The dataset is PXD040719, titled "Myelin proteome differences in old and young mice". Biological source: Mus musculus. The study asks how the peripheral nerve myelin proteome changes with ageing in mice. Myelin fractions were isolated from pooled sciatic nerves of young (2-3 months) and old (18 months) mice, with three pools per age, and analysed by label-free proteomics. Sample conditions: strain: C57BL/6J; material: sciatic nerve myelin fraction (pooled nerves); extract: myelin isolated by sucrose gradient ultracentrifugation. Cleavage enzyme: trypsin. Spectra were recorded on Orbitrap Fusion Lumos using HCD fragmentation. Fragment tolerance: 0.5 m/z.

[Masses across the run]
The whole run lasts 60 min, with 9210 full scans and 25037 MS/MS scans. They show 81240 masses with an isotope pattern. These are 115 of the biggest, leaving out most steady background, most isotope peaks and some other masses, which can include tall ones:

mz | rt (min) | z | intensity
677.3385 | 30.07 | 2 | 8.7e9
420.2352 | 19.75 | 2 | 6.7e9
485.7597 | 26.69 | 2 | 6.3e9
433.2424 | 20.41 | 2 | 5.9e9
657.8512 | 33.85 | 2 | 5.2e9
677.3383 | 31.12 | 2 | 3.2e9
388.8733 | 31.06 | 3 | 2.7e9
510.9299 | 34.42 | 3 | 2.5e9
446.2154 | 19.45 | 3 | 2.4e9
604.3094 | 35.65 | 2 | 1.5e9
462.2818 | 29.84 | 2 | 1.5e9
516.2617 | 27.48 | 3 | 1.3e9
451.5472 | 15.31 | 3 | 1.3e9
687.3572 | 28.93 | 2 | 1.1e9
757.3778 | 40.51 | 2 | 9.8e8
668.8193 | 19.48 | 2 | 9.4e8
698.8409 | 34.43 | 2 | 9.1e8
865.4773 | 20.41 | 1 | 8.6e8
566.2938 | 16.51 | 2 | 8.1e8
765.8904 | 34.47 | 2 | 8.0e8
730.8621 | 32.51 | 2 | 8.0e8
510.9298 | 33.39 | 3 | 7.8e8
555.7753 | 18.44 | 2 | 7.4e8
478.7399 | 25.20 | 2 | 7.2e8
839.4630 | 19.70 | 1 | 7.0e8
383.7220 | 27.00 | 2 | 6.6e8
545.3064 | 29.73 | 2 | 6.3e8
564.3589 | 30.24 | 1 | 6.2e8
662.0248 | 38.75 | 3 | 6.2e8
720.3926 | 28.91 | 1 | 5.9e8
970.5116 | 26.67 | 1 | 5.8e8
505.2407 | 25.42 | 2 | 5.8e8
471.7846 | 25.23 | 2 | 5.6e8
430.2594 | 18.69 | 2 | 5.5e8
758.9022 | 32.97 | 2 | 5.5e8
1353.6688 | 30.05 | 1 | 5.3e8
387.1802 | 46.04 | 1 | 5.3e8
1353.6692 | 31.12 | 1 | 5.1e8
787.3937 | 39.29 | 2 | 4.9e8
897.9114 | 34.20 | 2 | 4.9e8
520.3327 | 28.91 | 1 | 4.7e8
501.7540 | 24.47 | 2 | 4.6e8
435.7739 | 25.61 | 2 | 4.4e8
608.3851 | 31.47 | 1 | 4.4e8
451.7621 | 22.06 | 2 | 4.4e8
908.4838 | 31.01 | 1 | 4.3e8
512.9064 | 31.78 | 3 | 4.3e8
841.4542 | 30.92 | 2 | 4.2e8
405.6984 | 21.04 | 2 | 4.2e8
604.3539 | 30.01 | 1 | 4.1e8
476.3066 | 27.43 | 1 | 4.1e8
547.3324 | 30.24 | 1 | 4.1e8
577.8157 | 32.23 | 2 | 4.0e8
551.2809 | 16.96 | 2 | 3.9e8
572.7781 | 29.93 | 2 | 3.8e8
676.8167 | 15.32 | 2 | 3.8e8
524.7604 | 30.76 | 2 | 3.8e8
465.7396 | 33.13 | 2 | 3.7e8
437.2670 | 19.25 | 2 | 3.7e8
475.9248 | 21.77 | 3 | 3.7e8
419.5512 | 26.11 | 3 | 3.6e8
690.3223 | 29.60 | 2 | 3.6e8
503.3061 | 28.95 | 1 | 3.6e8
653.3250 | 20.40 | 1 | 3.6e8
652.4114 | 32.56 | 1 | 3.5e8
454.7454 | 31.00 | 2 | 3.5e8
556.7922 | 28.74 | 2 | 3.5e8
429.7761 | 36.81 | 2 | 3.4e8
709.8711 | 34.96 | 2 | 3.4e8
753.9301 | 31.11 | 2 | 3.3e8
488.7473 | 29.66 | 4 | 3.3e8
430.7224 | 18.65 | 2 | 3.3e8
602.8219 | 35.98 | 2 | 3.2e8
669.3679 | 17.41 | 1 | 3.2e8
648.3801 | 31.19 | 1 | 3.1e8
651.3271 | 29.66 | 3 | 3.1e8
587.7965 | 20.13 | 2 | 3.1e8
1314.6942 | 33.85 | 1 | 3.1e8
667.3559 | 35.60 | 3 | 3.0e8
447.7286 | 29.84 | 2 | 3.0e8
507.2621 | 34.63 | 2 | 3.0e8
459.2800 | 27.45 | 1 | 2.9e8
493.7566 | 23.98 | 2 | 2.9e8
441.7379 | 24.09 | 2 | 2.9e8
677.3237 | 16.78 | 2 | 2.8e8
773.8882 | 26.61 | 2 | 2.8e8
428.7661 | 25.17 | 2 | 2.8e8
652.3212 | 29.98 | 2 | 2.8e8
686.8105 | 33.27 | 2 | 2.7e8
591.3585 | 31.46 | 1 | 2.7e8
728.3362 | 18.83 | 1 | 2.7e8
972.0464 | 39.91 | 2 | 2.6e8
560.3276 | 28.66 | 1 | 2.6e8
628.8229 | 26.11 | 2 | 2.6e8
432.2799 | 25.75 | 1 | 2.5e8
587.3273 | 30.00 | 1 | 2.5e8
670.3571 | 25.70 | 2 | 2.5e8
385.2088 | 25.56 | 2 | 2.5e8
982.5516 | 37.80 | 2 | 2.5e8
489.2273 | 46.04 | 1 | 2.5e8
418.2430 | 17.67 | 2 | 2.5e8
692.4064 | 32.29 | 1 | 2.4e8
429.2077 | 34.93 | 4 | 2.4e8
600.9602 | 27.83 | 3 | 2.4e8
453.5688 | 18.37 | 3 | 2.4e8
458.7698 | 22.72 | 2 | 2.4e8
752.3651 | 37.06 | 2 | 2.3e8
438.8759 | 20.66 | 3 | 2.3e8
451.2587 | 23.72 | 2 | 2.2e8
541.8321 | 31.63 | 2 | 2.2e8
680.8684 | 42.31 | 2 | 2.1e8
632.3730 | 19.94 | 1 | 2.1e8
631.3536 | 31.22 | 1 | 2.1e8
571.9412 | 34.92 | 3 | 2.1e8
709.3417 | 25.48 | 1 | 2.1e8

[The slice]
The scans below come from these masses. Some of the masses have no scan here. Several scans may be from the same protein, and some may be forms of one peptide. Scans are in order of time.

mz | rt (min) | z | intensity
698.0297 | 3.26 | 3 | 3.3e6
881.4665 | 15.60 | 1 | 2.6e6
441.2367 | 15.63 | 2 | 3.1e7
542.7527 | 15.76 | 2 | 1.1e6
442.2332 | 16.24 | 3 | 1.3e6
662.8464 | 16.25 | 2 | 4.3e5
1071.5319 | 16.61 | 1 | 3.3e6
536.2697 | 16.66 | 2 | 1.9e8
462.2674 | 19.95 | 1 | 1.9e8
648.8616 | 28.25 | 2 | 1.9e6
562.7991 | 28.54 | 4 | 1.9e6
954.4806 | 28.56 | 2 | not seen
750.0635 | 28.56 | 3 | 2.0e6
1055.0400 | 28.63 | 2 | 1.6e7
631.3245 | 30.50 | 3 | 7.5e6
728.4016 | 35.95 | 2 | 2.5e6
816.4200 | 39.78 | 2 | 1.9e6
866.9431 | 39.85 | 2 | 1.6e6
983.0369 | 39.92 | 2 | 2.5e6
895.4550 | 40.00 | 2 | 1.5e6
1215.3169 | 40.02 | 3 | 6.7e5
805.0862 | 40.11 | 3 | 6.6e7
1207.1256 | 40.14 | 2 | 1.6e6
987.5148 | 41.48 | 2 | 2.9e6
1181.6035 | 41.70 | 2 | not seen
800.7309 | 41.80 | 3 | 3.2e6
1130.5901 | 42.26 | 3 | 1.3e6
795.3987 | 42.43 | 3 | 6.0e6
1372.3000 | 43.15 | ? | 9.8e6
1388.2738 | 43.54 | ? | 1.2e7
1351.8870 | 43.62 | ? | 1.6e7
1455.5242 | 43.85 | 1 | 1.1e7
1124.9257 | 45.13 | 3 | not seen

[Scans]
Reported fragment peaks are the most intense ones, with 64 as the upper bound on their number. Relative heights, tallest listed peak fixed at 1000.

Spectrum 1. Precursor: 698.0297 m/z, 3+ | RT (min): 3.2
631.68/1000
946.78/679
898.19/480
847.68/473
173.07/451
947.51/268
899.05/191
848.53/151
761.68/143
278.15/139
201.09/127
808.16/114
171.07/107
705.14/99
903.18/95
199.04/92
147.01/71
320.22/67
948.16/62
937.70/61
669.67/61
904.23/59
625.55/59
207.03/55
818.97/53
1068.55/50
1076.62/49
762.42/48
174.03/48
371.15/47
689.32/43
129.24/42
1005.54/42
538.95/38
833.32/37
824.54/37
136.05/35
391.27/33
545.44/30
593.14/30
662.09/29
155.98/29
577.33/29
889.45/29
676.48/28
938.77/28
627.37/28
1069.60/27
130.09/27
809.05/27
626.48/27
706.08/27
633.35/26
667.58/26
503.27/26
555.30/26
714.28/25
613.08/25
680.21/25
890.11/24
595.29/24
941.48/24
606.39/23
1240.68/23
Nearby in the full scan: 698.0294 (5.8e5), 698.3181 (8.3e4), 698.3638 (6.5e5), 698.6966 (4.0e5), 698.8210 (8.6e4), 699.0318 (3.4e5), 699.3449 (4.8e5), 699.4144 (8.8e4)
Sequences that fit:
- TVPTGDLALRPGTVSGYEMK: very high, 99%
Annotation: Imm-Y = 136.05 | y1 = 147.01 | a2 = 173.07 | b2 = 201.09 | y2 = 278.15 | y11^2 = 613.08 | y5 = 627.37 | y18^3 or b13-H2O^2 = 631.68 | y13^2 = 705.14 | y6 = 714.28 | y14^2 = 761.68 | y15^2 = 818.97 | y16^2 = 847.68 | y17^2 = 898.19 | y18^2 = 946.78 | y10 = 1068.55 | y10 isotope = 1069.60

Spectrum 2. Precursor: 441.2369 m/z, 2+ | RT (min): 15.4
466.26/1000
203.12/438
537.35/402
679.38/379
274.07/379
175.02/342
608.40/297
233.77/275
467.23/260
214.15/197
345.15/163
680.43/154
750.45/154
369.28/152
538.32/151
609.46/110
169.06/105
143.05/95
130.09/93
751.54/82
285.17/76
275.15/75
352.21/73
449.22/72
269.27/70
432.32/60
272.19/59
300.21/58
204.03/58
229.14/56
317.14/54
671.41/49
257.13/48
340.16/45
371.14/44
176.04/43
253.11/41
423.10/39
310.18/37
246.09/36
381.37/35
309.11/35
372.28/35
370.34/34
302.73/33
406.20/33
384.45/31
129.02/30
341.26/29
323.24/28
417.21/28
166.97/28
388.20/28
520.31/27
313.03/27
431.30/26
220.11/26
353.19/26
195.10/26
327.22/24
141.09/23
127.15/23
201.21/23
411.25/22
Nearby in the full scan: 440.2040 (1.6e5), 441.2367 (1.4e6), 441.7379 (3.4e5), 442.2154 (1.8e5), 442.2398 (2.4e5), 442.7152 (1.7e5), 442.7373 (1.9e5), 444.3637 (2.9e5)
Sequences that fit:
- MAAAAPPPR: very high, 99%
Annotation: a2 or y1 = 175.02 | b2 = 203.12 | y4^2 = 233.77 | a3 = 246.09 | y2 = 272.19 | b3 = 274.07 | a4 = 317.14 | b4-H2O = 327.22 | b4 = 345.15 | y3-NH3 = 352.21 | y3 = 369.28 | y3 isotope = 370.34 | a5 = 388.20 | y4-NH3 = 449.22 | y4 = 466.26 | y4 isotope = 467.23 | y5-NH3 = 520.31 | y5 = 537.35 | y5 isotope = 538.32 | y6 = 608.40 | y6 isotope = 609.46 | y7 = 679.38 | y7 isotope = 680.43 | y8 = 750.45 | y8 isotope = 751.54

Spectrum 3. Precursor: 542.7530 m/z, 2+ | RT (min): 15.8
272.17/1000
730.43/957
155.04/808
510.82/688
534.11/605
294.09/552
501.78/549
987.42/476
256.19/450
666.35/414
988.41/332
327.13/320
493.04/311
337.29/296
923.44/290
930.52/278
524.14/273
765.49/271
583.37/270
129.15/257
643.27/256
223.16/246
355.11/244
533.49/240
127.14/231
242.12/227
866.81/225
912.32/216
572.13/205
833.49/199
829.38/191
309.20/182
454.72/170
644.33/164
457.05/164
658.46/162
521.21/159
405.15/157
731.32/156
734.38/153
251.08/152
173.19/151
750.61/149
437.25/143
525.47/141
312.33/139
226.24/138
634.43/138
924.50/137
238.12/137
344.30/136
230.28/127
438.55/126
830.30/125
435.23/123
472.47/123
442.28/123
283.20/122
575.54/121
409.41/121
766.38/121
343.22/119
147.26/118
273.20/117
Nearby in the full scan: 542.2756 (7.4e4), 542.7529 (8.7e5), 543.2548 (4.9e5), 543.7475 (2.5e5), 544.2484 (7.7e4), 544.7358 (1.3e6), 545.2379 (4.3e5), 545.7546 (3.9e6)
Sequences that fit:
- PGTVSGYEM(+15.99)K: very high, 99%
Annotation: a2 = 127.14 | y1-H2O = 129.15 | y1 = 147.26 | b2 = 155.04 | b3-H2O = 238.12 | b3 = 256.19 | y2 = 294.09 | a4 = 327.13 | b4-H2O = 337.29 | b4 = 355.11 | y3-H2O = 405.15 | b5 = 442.28 | p-H2O^2 = 534.11 | y5 = 643.27 | y6 = 730.43 | y6 isotope = 731.32 | y7 = 829.38 | y7 isotope = 830.30 | y8 = 930.52 | y9 = 987.42 | y9 isotope = 988.41

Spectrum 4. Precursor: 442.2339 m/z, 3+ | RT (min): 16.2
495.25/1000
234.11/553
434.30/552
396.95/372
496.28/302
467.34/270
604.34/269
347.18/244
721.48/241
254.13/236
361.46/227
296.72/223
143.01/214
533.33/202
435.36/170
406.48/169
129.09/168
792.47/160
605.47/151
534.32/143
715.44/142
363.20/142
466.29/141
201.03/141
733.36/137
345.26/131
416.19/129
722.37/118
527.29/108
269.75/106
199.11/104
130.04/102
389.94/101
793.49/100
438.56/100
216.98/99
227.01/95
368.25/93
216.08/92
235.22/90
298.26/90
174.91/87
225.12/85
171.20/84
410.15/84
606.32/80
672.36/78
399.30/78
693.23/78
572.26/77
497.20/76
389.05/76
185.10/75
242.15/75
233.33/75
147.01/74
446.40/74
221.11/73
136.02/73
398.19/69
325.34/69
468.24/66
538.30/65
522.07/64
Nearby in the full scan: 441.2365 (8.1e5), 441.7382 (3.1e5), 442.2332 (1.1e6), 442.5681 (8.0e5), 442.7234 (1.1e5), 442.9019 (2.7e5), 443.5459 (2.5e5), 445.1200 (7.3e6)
Sequences that fit:
- PRPSGPEAVAESK: very high, 99%
Annotation: y1-H2O = 129.09 | y1 = 147.01 | y2 = 234.11 | b2 = 254.13 | b6^2 = 296.72 | b7^2 = 361.46 | y3 = 363.20 | b8^2 = 396.95 | y4-H2O or y8^2 = 416.19 | y4 = 434.30 | y4 isotope = 435.36 | b9^2 = 446.40 | b5 = 495.25 | b5 isotope = 496.28 | y5 = 533.33 | y6 = 604.34 | y7 = 733.36 | b8 = 792.47 | b8 isotope = 793.49

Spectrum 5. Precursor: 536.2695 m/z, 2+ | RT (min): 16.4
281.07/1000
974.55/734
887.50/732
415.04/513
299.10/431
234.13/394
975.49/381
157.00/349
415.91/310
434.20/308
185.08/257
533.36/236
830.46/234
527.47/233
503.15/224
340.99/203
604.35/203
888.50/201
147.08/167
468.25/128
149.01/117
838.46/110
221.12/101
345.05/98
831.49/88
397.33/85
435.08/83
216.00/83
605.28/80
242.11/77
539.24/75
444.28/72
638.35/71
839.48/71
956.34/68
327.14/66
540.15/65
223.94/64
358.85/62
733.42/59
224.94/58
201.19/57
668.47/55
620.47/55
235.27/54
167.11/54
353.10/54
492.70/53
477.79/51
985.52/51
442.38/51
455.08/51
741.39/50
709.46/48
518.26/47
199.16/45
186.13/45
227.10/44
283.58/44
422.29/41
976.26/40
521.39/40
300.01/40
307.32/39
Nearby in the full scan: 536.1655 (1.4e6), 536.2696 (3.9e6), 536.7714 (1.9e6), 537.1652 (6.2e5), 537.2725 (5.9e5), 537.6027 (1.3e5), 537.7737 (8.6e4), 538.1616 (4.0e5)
Against scan 4, the neutral mass is about 253.16 Da lighter. Shared peaks include scan 4's y1, y2, y4, y5, y6 and y7. Shifted by that mass: that scan's b5 to 242.11 (b3 here), b8 to 539.24 (b6 here).
Sequences that fit:
- PSGPEAVAESK: very high, 99%
Annotation: y1 = 147.08 | a2 = 157.00 | b2-H2O = 167.11 | b2 = 185.08 | y2 = 234.13 | b3 = 242.11 | y4 = 434.20 | y4 isotope = 435.08 | y9^2 = 444.28 | b5 = 468.25 | b6-H2O = 521.39 | p-H2O^2 = 527.47 | y5 = 533.36 | b6 = 539.24 | y6 = 604.35 | y6 isotope = 605.28 | b7-H2O = 620.47 | b7 = 638.35 | b8 = 709.46 | y7 = 733.42 | y8 = 830.46 | y8 isotope = 831.49 | b9 = 838.46 | b9 isotope = 839.48 | y9 = 887.50 | y9 isotope = 888.50 | y10 = 974.55 | y10 isotope = 975.49

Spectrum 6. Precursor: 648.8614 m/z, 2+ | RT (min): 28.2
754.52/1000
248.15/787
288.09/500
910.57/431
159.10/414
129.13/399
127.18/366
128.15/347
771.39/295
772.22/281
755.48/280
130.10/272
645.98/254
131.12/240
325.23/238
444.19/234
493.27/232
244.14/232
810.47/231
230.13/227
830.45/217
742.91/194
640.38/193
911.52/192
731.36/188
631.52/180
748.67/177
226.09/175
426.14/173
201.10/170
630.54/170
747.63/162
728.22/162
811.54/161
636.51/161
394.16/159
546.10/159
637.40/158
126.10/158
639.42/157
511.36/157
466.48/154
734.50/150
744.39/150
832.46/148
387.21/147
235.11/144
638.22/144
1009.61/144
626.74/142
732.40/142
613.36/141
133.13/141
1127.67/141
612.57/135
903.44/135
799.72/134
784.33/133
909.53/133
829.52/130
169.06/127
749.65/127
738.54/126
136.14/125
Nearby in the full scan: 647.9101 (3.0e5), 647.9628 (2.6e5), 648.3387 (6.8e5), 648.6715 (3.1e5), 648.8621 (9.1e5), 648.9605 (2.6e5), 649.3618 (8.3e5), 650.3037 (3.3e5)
Sequences that fit:
- SAEVGVPQVSVPK: very high, 99%
Annotation: y1-H2O = 129.13 | b2 = 159.10 | y2-H2O = 226.09 | y2 = 244.14 | b3 = 288.09 | y3-H2O = 325.23 | b4 = 387.21 | b5-H2O = 426.14 | b5 = 444.19 | y5-H2O = 511.36 | y6-H2O = 639.42 | y7 = 754.52 | y7 isotope = 755.48 | y9 = 910.57 | y9 isotope = 911.52 | y10 = 1009.61

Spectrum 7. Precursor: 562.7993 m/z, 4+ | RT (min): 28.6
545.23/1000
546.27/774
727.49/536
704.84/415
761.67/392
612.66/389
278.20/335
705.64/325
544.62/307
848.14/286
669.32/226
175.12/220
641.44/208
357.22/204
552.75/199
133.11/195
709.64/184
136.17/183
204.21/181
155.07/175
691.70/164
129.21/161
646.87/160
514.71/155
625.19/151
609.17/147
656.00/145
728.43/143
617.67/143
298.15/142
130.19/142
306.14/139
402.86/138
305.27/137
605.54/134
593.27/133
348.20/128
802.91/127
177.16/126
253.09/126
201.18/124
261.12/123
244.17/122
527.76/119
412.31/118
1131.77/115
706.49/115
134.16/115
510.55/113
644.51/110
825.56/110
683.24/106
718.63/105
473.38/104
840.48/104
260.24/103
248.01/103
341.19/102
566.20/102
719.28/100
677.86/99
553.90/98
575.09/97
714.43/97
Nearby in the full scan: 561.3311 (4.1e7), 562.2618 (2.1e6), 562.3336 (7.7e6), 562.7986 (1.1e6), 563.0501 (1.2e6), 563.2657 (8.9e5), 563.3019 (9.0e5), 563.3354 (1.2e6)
Relative to scan 1, the neutral mass is about 156.10 Da heavier. Shared peaks include that scan's y2, y6, y13^2 and y14^2. Moved by the same mass: scan 1's b2 to 357.22 (b3 here).
Sequences that fit:
- RTVPTGDLALRPGTVSGYEMK: very high, 99%
Annotation: a1 or y1-H2O = 129.21 | Imm-Y = 136.17 | y2-H2O = 260.24 | y2 = 278.20 | b3 = 357.22 | y11^2 or b6 = 612.66 | y12^2 = 669.32 | y13^2 = 704.84 | y6 = 714.43 | b14^2 = 718.63 | b7 = 727.49 | b7 isotope = 728.43 | y14^2 = 761.67 | b8 = 840.48

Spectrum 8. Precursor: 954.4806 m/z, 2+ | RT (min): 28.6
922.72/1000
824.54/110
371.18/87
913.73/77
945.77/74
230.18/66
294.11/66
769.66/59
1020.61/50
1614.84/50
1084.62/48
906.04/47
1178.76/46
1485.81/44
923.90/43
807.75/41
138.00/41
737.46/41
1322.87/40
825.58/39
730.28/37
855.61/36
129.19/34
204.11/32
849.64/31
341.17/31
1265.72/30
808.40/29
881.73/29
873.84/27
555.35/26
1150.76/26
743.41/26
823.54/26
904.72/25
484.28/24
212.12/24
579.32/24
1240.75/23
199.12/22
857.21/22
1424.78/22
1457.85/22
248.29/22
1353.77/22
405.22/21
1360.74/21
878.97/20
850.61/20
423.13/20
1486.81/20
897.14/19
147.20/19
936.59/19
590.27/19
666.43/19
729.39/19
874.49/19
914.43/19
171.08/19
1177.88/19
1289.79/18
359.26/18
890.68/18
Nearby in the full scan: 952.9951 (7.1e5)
Compared with scan 3, the neutral mass is about 823.46 Da heavier. Shared peaks include scan 3's y1, y2 and y6. Moved by the same mass: scan 3's b4 to 1178.76 (b12 here), b5 to 1265.72 (b13 here).
Sequences that fit:
- PTGDLALRPGTVSGYEM(+15.99)K: very high, 99%
Annotation: y1-H2O = 129.19 | y1 = 147.20 | b2 = 199.12 | y2 = 294.11 | b4 = 371.18 | y3-H2O = 405.22 | y3 = 423.13 | b5 = 484.28 | b6 = 555.35 | y6 = 730.28 | y14^2 = 769.66 | b8 = 824.54 | b8 isotope = 825.58 | y16^2 = 855.61 | b9-NH3 = 904.72 | y17^2 = 906.04 | y10 = 1084.62 | a12 = 1150.76 | b12 = 1178.76 | y11 = 1240.75 | b13 = 1265.72 | b14 = 1322.87 | y12 = 1353.77 | y13 = 1424.78 | a15 = 1457.85 | b15 = 1485.81 | b15 isotope = 1486.81 | b16 = 1614.84

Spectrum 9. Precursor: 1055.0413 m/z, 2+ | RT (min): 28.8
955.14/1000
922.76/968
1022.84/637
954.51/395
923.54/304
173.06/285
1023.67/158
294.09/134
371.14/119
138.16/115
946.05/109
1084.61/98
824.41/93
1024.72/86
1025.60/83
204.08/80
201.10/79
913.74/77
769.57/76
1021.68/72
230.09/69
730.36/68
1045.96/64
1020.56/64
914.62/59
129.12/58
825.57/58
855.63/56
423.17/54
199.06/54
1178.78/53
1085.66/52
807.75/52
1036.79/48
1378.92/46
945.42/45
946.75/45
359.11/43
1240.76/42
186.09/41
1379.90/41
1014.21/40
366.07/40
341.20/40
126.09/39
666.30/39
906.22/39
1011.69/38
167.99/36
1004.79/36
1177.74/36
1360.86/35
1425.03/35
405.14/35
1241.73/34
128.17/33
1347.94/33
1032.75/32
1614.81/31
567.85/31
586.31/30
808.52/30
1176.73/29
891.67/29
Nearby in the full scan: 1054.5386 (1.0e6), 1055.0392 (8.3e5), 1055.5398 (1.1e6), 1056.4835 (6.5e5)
Sequences that fit:
- TVPTGDLALRPGTVSGYEM(+15.99)K as its M+1 isotope: very high, 99%
Annotation: y1-H2O = 129.12 | a2 = 173.06 | b2 = 201.10 | y2 = 294.09 | a4 = 371.14 | y3-H2O = 405.14 | y3 = 423.17 | y4 = 586.31 | b7-H2O = 666.30 | y6 = 730.36 | y14^2 = 769.57 | y16^2 = 855.63 | y17^2 = 906.22 | y18^2 = 954.51 | y10 = 1084.61 | y10 isotope = 1085.66 | b12 = 1178.78 | y11 = 1240.76 | y11 isotope = 1241.73 | b14-H2O = 1360.86 | b14 = 1378.92 | b14 isotope = 1379.90

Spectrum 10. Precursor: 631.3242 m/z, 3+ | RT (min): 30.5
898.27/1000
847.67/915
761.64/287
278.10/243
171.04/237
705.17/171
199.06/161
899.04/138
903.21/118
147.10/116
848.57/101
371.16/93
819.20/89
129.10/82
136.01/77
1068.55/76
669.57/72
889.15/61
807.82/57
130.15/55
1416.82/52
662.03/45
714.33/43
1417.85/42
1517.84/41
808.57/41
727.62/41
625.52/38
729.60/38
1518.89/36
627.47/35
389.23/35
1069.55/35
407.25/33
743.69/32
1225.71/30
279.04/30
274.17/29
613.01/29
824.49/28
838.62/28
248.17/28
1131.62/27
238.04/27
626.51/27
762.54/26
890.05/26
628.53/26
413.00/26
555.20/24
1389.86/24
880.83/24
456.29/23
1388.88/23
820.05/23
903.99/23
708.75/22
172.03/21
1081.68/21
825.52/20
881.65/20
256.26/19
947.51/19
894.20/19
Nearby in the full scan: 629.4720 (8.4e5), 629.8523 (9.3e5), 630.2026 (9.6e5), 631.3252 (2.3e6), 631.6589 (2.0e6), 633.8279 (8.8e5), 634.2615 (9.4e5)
Relative to scan 8, this peptide measures about 16.00 Da lighter. Recurring here: that scan's b2, b4, b6, b8 and y1. Shifted by that mass, divided by the ion's charge: that scan's y2 to 278.10, y6 to 714.33, y10 to 1068.55, y14^2 to 761.64, y16^2 to 847.67.
Sequences that fit:
- PTGDLALRPGTVSGYEMK: very high, 99%
Annotation: y1-H2O = 129.10 | Imm-Y = 136.01 | y1 = 147.10 | a2 = 171.04 | b2 = 199.06 | b3-H2O = 238.04 | b3 = 256.26 | y2 = 278.10 | b4 = 371.16 | y3-H2O = 389.23 | b6 = 555.20 | y11^2 = 613.01 | b14^2 = 662.03 | y12^2 = 669.57 | y13^2 = 705.17 | y6 = 714.33 | y14^2 = 761.64 | b16^2 = 807.82 | y15^2 = 819.20 | b8 = 824.49 | y16^2 = 847.67 | y17^2 = 898.27 | y10 = 1068.55 | y10 isotope = 1069.55

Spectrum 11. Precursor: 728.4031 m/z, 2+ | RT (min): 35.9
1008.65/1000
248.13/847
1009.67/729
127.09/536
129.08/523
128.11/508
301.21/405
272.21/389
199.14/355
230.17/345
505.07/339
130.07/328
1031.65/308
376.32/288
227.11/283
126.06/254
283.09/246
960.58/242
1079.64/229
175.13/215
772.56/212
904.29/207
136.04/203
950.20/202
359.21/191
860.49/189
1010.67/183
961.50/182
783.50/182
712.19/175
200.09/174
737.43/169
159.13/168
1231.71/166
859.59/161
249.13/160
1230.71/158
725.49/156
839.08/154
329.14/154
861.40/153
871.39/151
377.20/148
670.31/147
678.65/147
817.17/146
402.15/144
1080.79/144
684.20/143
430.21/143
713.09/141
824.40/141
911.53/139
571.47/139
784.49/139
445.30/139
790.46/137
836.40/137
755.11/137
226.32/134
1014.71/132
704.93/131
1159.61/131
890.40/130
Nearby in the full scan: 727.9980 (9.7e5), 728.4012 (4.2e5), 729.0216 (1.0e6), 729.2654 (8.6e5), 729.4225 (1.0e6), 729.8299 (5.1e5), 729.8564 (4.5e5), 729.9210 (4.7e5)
Sequences that fit:
- AGFTAPQIELVGPR: low, 50%
- AGFTAPQLELVGPR: low, 50%
Annotation, taking the likeliest candidate: b2 = 129.08 | y1 = 175.13 | a3 = 248.13 | y2 = 272.21 | y3 = 329.14 | b4-H2O = 359.21 | b4 = 377.20 | b5-H2O = 430.21 | y9^2 = 505.07 | y6 = 670.31 | y7 = 783.50 | y8 = 911.53 | y9 = 1008.65 | y9 isotope = 1009.67 | y10 = 1079.64 | y10 isotope = 1080.79

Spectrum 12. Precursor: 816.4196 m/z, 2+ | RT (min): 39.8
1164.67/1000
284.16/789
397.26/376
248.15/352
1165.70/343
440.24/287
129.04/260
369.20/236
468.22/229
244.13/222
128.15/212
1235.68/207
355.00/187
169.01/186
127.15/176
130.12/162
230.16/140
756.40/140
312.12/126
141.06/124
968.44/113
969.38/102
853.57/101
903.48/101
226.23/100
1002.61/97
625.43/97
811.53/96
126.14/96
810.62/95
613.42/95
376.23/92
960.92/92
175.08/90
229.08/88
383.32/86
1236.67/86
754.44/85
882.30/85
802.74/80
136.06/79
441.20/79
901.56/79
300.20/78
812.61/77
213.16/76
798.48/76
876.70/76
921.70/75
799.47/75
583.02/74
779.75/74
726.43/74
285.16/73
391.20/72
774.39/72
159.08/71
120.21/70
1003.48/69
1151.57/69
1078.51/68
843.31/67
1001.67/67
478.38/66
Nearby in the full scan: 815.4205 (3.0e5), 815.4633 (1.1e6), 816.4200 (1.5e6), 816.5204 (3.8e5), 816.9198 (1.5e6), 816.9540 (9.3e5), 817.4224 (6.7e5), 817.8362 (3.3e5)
Sequences that fit:
- PADLAPVDVEFSFPK: very high, 99%
Annotation: Imm-F = 120.21 | y1-H2O = 129.04 | a2 = 141.06 | b2 = 169.01 | y2-H2O = 226.23 | y2 = 244.13 | b3 = 284.16 | a4 = 369.20 | y3 = 391.20 | b4 = 397.26 | a5 = 440.24 | b5 = 468.22 | y4 = 478.38 | y10^2 = 583.02 | y5 = 625.43 | y6 = 754.44 | y7 = 853.57 | y8 = 968.44 | y10 = 1164.67 | y10 isotope = 1165.70 | y11 = 1235.68 | y11 isotope = 1236.67

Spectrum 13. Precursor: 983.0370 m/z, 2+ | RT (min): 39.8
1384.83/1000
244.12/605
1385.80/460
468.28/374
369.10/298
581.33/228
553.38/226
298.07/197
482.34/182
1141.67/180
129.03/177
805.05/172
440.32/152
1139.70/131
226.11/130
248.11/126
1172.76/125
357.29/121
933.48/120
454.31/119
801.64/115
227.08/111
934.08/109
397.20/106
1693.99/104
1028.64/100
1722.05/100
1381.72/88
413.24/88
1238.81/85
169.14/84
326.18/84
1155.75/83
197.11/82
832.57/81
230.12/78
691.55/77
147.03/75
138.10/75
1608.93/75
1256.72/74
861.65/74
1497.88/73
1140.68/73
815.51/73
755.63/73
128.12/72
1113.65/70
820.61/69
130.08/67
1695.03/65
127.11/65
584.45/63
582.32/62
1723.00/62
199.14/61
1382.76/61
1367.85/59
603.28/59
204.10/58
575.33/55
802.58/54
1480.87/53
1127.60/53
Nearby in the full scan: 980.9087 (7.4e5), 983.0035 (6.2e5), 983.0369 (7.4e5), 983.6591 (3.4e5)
Sequences that fit: unassigned

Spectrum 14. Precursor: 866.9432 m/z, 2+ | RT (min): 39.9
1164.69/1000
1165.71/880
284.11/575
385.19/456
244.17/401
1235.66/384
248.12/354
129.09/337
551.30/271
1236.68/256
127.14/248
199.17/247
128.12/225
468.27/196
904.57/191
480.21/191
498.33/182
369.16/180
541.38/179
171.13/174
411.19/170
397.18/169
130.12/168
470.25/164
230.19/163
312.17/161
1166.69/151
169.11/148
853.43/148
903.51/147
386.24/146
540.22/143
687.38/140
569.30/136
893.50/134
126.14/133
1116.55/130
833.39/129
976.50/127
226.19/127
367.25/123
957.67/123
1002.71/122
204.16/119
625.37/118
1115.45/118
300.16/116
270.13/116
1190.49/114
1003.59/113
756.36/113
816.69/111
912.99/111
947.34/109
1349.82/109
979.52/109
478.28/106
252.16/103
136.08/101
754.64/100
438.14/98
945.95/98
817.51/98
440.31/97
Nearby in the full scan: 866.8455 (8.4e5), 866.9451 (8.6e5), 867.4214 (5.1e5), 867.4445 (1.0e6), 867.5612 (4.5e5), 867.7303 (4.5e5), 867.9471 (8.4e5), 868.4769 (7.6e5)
Compared with scan 12, the neutral mass is about 101.05 Da heavier. The peaks in common include scan 12's y2, y4, y5, y7, y10 and y11. Moved by the same mass: that scan's b2 to 270.13 (b3 here), b3 to 385.19 (b4 here), b4 to 498.33 (b5 here), b5 to 569.30 (b6 here).
Sequences that fit:
- TPADLAPVDVEFSFPK: very high, 99%
Annotation: y1-H2O = 129.09 | a2 = 171.13 | b2 = 199.17 | y2-H2O = 226.19 | y2 = 244.17 | b3-H2O = 252.16 | b3 = 270.13 | b4-H2O = 367.25 | b4 = 385.19 | b4 isotope = 386.24 | a5 = 470.25 | y4 = 478.28 | b5-H2O = 480.21 | b5 = 498.33 | a6 = 541.38 | b6-H2O = 551.30 | b6 = 569.30 | y5 = 625.37 | y15^2 = 816.69 | y7 = 853.43 | b10 = 979.52 | y10 = 1164.69 | y10 isotope = 1165.71 | y11 = 1235.66 | y11 isotope = 1236.68

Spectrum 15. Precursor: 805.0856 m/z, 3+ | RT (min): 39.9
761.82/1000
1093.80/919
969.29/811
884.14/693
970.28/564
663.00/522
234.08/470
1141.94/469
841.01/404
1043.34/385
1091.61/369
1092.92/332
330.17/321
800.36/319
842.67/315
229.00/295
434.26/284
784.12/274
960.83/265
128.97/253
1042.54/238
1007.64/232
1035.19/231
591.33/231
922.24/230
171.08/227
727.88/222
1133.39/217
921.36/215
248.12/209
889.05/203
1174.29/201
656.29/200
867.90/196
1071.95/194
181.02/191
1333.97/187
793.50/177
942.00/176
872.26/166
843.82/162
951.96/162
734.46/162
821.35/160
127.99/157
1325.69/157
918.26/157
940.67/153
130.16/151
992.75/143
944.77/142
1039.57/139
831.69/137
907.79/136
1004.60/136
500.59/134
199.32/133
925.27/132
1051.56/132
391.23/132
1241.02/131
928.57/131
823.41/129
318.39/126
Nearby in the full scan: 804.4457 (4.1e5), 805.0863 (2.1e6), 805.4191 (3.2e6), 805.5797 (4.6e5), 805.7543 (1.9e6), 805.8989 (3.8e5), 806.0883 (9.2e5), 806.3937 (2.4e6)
Sequences that fit:
- MPTFGLSLLEPRPSGPEAVAESK: very high, 99%
Annotation: b2 = 229.00 | y2 = 234.08 | b3 = 330.17 | y4 = 434.26 | y13^2 = 663.00 | b7 = 734.46 | y22^3 = 761.82 | y17^2 = 884.14 | y18^2 = 940.67 | y19^2 = 969.29 | y20^2 = 1042.54 | y21^2 = 1092.92 | y22^2 = 1141.94

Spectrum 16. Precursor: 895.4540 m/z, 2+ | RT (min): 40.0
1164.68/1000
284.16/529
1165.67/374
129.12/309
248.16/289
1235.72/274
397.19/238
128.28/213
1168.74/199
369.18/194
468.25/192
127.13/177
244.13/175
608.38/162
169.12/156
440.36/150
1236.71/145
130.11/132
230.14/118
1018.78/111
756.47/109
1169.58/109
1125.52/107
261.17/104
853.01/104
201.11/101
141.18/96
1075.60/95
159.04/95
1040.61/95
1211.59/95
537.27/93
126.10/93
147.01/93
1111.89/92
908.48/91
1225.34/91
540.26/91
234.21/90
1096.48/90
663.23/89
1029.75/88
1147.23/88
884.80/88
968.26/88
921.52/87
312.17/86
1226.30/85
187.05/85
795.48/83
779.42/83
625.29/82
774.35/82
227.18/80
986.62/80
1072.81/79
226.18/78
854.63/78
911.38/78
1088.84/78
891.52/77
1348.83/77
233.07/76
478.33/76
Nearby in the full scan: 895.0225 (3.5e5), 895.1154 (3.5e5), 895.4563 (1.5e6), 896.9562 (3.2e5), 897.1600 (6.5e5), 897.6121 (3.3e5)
Compared with scan 14, this peptide measures about 57.02 Da heavier. The peaks in common include scan 14's y2, y4, y5, y10 and y11.
Sequences that fit:
- GTPADLAPVDVEFSFPK: very high, 99%
Annotation: y1-H2O = 129.12 | b2-H2O = 141.18 | b2 = 159.04 | y2-H2O = 226.18 | y2-NH3 = 227.18 | y2 = 244.13 | y4 = 478.33 | b6-H2O = 537.27 | b7-H2O or y5-NH3 = 608.38 | y5 = 625.29 | y10 = 1164.68 | y11 = 1235.72 | y11 isotope = 1236.71 | y12 = 1348.83

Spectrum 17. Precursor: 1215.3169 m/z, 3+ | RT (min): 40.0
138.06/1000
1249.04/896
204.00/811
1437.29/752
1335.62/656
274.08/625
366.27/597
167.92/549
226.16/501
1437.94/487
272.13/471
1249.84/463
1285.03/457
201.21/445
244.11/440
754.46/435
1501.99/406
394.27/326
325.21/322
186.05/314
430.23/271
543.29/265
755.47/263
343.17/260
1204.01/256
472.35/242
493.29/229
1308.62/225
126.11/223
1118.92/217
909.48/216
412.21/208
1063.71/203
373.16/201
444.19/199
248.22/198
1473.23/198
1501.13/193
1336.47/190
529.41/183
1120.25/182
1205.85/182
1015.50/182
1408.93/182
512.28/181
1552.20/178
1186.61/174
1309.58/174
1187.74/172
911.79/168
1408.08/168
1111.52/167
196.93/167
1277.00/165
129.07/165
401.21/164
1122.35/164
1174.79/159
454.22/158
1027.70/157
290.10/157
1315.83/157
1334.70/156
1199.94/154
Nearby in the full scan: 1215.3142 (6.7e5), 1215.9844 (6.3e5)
Sequences that fit:
- AEAEAATGAGFTAPQIELVGPRLPSAEVGVPQVSVPK: low, 50%
- AEAEAATGAGFTAPQLELVGPRLPSAEVGVPQVSVPK: low, 50%
Annotation, taking the likeliest candidate: y1-H2O = 129.07 | b2 = 201.21 | y2-H2O = 226.16 | y2 or a3 = 244.11 | b3 = 272.13 | y3-H2O = 325.21 | y3 = 343.17 | a4 = 373.16 | b4 = 401.21 | y4-H2O = 412.21 | y4 = 430.23 | a5 = 444.19 | b5-H2O = 454.22 | b5 = 472.35 | y5-NH3 = 512.28 | y5 = 529.41 | b6 = 543.29 | y7 = 754.46 | y7 isotope = 755.47 | y18^2 = 909.48 | y20^2 = 1015.50 | b24^2 = 1174.79 | y24^2 = 1249.04 | y26^2 = 1334.70 | y28^2 = 1437.29 | y30^2 = 1501.13

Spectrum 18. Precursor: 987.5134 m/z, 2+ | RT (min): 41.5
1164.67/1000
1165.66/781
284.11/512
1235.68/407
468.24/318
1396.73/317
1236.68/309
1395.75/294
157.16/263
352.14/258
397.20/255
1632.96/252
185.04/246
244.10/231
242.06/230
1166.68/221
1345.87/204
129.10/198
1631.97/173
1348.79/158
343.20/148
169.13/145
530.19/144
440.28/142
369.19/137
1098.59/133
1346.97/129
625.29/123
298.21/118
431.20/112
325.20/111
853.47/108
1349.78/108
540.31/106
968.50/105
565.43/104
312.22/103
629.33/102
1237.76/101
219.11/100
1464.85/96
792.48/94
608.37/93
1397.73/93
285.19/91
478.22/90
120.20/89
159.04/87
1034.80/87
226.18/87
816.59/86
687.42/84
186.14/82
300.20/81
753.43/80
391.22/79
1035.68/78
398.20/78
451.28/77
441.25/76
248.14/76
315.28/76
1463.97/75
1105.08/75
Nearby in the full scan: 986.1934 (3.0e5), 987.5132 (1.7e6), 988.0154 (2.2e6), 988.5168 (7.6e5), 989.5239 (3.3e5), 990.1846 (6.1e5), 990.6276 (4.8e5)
Relative to scan 16, the neutral mass is about 184.12 Da heavier. The peaks in common include that scan's y2, y4, y5, y10, y11 and y12. Moved by the same mass: that scan's b2 to 343.20 (b4 here).
Sequences that fit:
- ALGTPADLAPVDVEFSFPK: very high, 99%
Annotation: Imm-F = 120.20 | y1-H2O = 129.10 | a2 = 157.16 | b2 = 185.04 | y2-H2O = 226.18 | b3 = 242.06 | y2 = 244.10 | a4 = 315.28 | b4-H2O = 325.20 | b4 = 343.20 | y3 = 391.22 | b5 = 440.28 | y4 = 478.22 | b7-H2O or y5-NH3 = 608.37 | y5 = 625.29 | b9-H2O = 792.48 | y15^2 = 816.59 | y7 = 853.47 | y8 = 968.50 | y10 = 1164.67 | y10 isotope = 1165.66 | y11 = 1235.68 | y11 isotope = 1236.68 | y12 = 1348.79 | y13 = 1463.97 | y15 = 1631.97

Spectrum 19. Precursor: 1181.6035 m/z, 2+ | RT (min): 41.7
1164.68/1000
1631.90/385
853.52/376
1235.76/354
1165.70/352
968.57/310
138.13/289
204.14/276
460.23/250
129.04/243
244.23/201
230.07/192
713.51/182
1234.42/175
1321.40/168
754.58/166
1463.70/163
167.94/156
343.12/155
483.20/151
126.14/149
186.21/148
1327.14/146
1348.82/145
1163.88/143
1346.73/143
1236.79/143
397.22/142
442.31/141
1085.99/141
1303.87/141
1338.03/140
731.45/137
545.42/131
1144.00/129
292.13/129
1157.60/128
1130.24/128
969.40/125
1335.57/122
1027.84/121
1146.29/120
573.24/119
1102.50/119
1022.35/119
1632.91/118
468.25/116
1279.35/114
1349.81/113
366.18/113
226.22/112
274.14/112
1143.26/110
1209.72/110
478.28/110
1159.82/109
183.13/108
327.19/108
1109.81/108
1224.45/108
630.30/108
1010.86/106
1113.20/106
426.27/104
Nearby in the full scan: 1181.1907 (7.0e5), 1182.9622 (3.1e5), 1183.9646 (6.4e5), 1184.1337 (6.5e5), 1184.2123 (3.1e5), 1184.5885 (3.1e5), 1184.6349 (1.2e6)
Compared with scan 18, this peptide measures about 388.18 Da heavier. Shared peaks include that scan's y4, y7, y8, y10, y11, y12, y13 and y15. Moved by the same mass: that scan's b2 to 573.24 (b6 here), b3 to 630.30 (b7 here), b4 to 731.45 (b8 here).
Sequences that fit:
- MVTGALGTPADLAPVDVEFSFPK: very high, 99%
Annotation: y2-H2O = 226.22 | y2 = 244.23 | b5-H2O = 442.31 | b5 = 460.23 | y4 = 478.28 | a6 = 545.42 | b6 = 573.24 | b7 = 630.30 | b8-H2O = 713.51 | b8 = 731.45 | y6 = 754.58 | y7 = 853.52 | y8 = 968.57 | y8 isotope = 969.40 | y10 = 1164.68 | y10 isotope = 1165.70 | y11 = 1235.76 | y11 isotope = 1236.79 | y12 = 1348.82 | y12 isotope = 1349.81 | y13 = 1463.70 | y15 = 1631.90 | y15 isotope = 1632.91

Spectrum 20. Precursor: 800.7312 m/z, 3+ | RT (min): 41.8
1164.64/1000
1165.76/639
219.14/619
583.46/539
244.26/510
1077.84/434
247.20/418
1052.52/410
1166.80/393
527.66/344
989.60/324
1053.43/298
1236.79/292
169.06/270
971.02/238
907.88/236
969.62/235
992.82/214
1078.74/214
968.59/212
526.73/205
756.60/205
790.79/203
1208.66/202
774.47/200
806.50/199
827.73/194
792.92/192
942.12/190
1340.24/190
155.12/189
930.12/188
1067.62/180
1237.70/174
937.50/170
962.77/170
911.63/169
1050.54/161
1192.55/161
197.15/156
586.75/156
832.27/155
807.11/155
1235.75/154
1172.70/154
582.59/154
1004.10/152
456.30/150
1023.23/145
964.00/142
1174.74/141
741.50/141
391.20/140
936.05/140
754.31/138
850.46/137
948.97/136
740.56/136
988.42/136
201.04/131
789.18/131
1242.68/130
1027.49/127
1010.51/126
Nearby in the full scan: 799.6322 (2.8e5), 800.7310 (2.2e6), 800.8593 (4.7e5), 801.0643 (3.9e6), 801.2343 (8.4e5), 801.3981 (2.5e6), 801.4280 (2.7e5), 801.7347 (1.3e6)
Against scan 19, the neutral mass is about 37.98 Da heavier. Shared peaks include that scan's y2, y8, y10 and y11.
Sequences that fit:
- M(+15.99)VTGALGTPADLAPVDVEFSFPK and a sodium ion in place of a proton (+21.982 Da), position not fixed by the fragments: high, 85%
Annotation: a2 = 219.14 | y2 = 244.26 | b2 = 247.20 | y3 = 391.20 | b11^2 = 526.73 | b12^2 = 583.46 | b16^2 = 774.47 | y15^2 = 827.73 | y8 = 968.59 | y19-H2O^2 = 989.60 | b11 = 1052.52 | b11 isotope = 1053.43 | y9 = 1067.62 | y21^2 = 1077.84 | y10 = 1164.64 | y10 isotope = 1165.76 | y11 = 1235.75 | b13 = 1236.79 | b13 isotope = 1237.70

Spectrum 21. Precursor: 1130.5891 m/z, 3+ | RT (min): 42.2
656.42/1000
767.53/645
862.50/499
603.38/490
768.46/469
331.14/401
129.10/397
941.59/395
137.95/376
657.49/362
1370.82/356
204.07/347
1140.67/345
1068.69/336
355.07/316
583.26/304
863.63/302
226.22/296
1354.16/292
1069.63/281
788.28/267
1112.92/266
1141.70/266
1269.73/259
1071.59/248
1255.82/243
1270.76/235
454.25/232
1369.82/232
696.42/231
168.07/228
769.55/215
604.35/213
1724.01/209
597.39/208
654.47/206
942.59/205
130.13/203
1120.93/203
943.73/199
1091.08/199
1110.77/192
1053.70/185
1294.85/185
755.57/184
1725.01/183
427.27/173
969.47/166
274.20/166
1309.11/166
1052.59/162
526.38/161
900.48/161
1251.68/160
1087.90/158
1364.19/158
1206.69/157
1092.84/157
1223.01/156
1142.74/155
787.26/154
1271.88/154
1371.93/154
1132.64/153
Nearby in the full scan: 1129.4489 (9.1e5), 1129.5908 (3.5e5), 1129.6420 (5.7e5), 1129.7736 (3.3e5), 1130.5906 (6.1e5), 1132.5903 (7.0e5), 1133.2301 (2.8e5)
Sequences that fit:
- VPTLDVAAPSM(+15.99)GVDLALPGAEVEAQGEVPEVALK as its M+1 isotope: low, 50%
- VPTLDVAAPSM(+15.99)GVDLALPGAEVEAQ(+0.98)GEVPEVALK: very low, 10%
Annotation, taking the likeliest candidate: y1-H2O = 129.10 | y3 = 331.14 | b5 = 526.38 | a6 = 597.39 | y6 = 656.42 | y6 isotope = 657.49 | b7 = 696.42 | y7 = 755.57 | b8 = 767.53 | y9 = 941.59 | y9 isotope = 942.59 | y10-NH3 = 1052.59 | y10 = 1069.63 | y11 = 1140.67 | y11 isotope = 1141.70 | y12-H2O = 1251.68 | y12 = 1269.73 | y12 isotope = 1270.76 | b14 = 1369.82

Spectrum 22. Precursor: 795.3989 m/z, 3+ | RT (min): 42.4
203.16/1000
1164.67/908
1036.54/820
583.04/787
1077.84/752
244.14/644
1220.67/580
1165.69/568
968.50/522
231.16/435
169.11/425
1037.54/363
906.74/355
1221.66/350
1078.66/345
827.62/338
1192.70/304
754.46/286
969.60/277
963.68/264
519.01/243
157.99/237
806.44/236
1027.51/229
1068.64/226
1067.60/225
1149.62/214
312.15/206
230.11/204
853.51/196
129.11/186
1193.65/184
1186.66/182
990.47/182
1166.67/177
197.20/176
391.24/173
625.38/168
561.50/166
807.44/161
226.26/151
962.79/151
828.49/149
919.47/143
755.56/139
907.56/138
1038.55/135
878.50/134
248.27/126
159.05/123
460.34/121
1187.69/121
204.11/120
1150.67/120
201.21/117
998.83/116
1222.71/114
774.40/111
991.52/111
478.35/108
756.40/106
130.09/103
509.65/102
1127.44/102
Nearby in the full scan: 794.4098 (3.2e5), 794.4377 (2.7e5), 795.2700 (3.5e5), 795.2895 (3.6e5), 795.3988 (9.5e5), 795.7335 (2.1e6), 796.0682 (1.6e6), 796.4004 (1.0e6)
Compared with scan 20, this peptide measures about 16.00 Da lighter. Shared peaks include scan 20's y2, y3, y8, y9, y10, y15^2 and y21^2. Shifted by that mass, divided by the ion's charge: that scan's b2 to 231.16, b11 to 1036.54, b11^2 to 519.01, b13 to 1220.67.
Sequences that fit:
- MVTGALGTPADLAPVDVEFSFPK and a sodium ion in place of a proton (+21.982 Da), position not fixed by the fragments: high, 90%
Annotation: y1-H2O = 129.11 | a2 = 203.16 | y2-H2O = 226.26 | b2 = 231.16 | y2 = 244.14 | y3 = 391.24 | b5 or y4-H2O = 460.34 | y4 = 478.35 | b11^2 = 519.01 | y10^2 = 583.04 | y5 = 625.38 | y6 = 754.46 | y6 isotope = 755.56 | y15^2 = 827.62 | y7 = 853.51 | y17^2 = 906.74 | y8 = 968.50 | y8 isotope = 969.60 | y19^2 = 998.83 | y20^2 = 1027.51 | b11 = 1036.54 | b11 isotope = 1037.54 | y9 = 1067.60 | y21-H2O^2 = 1068.64 | y21^2 = 1077.84 | y22^2 = 1127.44 | b12 = 1149.62 | b12 isotope = 1150.67 | y10 = 1164.67 | y10 isotope = 1165.69 | b13 = 1220.67 | b13 isotope = 1221.66

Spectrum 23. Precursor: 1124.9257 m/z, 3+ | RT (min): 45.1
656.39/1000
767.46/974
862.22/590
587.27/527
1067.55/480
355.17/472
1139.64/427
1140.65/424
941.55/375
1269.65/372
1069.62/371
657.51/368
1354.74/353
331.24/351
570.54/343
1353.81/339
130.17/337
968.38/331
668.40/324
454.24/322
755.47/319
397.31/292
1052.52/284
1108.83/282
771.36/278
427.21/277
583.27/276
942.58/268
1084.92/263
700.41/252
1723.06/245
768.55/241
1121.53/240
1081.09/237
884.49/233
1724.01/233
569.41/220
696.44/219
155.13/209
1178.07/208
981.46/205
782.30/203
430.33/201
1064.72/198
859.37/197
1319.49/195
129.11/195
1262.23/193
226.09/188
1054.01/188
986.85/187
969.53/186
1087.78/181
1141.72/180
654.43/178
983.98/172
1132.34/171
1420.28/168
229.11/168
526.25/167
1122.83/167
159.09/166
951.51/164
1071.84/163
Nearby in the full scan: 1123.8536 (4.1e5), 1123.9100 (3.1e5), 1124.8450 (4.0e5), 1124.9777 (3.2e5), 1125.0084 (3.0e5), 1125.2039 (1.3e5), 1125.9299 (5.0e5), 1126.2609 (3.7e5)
Sequences that fit:
- VPTLDVAAPSMGVDLALPGAEVEAQGEVPEVALK: very high, 99%
Annotation: y1-H2O = 129.11 | y3 = 331.24 | y4 = 430.33 | b5 = 526.25 | y6 = 656.39 | y6 isotope = 657.51 | b7 = 696.44 | y7 = 755.47 | b8 = 767.46 | b8 isotope = 768.55 | y17^2 = 862.22 | y8 = 884.49 | y9 = 941.55 | y9 isotope = 942.58 | b10 = 951.51 | b22^2 or y10-NH3 = 1052.52 | y10 = 1069.62 | b12-H2O = 1121.53 | b12 = 1139.64 | y11 = 1140.65 | y11 isotope = 1141.72 | y12 = 1269.65 | b14 = 1353.81 | b14 isotope = 1354.74

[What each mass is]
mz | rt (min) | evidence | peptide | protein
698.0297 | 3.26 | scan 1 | TVPTGDLALRPGTVSGYEMK | Prx
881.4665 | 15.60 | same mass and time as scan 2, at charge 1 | MAAAAPPPR | Prx
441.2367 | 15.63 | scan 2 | MAAAAPPPR | Prx
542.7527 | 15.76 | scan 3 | PGTVSGYEM(+15.99)K | Prx
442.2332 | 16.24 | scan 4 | PRPSGPEAVAESK | Prx
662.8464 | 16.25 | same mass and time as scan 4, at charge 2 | PRPSGPEAVAESK | Prx
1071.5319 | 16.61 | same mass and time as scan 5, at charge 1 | PSGPEAVAESK | Prx
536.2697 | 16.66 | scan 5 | PSGPEAVAESK | Prx
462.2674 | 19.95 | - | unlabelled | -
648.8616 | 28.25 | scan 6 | SAEVGVPQVSVPK | Prx
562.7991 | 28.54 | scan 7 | RTVPTGDLALRPGTVSGYEMK | Prx
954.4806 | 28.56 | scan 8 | PTGDLALRPGTVSGYEM(+15.99)K | Prx
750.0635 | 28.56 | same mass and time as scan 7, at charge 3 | RTVPTGDLALRPGTVSGYEMK | Prx
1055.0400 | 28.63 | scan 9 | TVPTGDLALRPGTVSGYEM(+15.99)K as its M+1 isotope | Prx
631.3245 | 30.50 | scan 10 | PTGDLALRPGTVSGYEMK | Prx
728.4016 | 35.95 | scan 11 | AGFTAPQIELVGPR (I or L uncertain) | Prx
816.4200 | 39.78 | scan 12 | PADLAPVDVEFSFPK | Prx
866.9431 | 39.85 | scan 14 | TPADLAPVDVEFSFPK | Prx
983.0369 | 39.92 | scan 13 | unlabelled | -
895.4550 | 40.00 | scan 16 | GTPADLAPVDVEFSFPK | Prx
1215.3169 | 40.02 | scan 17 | AEAEAATGAGFTAPQIELVGPRLPSAEVGVPQVSVPK (I or L uncertain) | Prx
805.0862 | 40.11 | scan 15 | MPTFGLSLLEPRPSGPEAVAESK | Prx
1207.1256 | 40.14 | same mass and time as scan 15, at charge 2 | MPTFGLSLLEPRPSGPEAVAESK | Prx
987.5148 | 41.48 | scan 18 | ALGTPADLAPVDVEFSFPK | Prx
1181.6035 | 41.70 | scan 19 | MVTGALGTPADLAPVDVEFSFPK | Prx
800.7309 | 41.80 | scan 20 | M(+15.99)VTGALGTPADLAPVDVEFSFPK with a sodium ion in place of a proton (+21.982 Da) (unlocalised) | Prx
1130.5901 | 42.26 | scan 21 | VPTLDVAAPSM(+15.99)GVDLALPGAEVEAQGEVPEVALK as its M+1 isotope (only a guess) | Prx, if the peptide is right
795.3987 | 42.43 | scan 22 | MVTGALGTPADLAPVDVEFSFPK + a sodium ion in place of a proton (+21.982 Da) (site open) | Prx
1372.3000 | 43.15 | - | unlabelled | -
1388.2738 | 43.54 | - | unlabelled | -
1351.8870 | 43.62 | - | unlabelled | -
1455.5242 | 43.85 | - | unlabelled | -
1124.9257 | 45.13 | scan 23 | VPTLDVAAPSMGVDLALPGAEVEAQGEVPEVALK | Prx

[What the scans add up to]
- Scans 1, 2, 3, 4, 5, 6, 7, 8, 9, 10, 11, 12, 14, 15, 16, 17, 18, 19, 20, 22 and 23: 17 peptides of Periaxin (Prx, O55103). These scans cover residues 98-118, 140-162, 207-215, 219-255, 323-356 and 393-415 of its 1391 residues. Scan 21 may belong here too.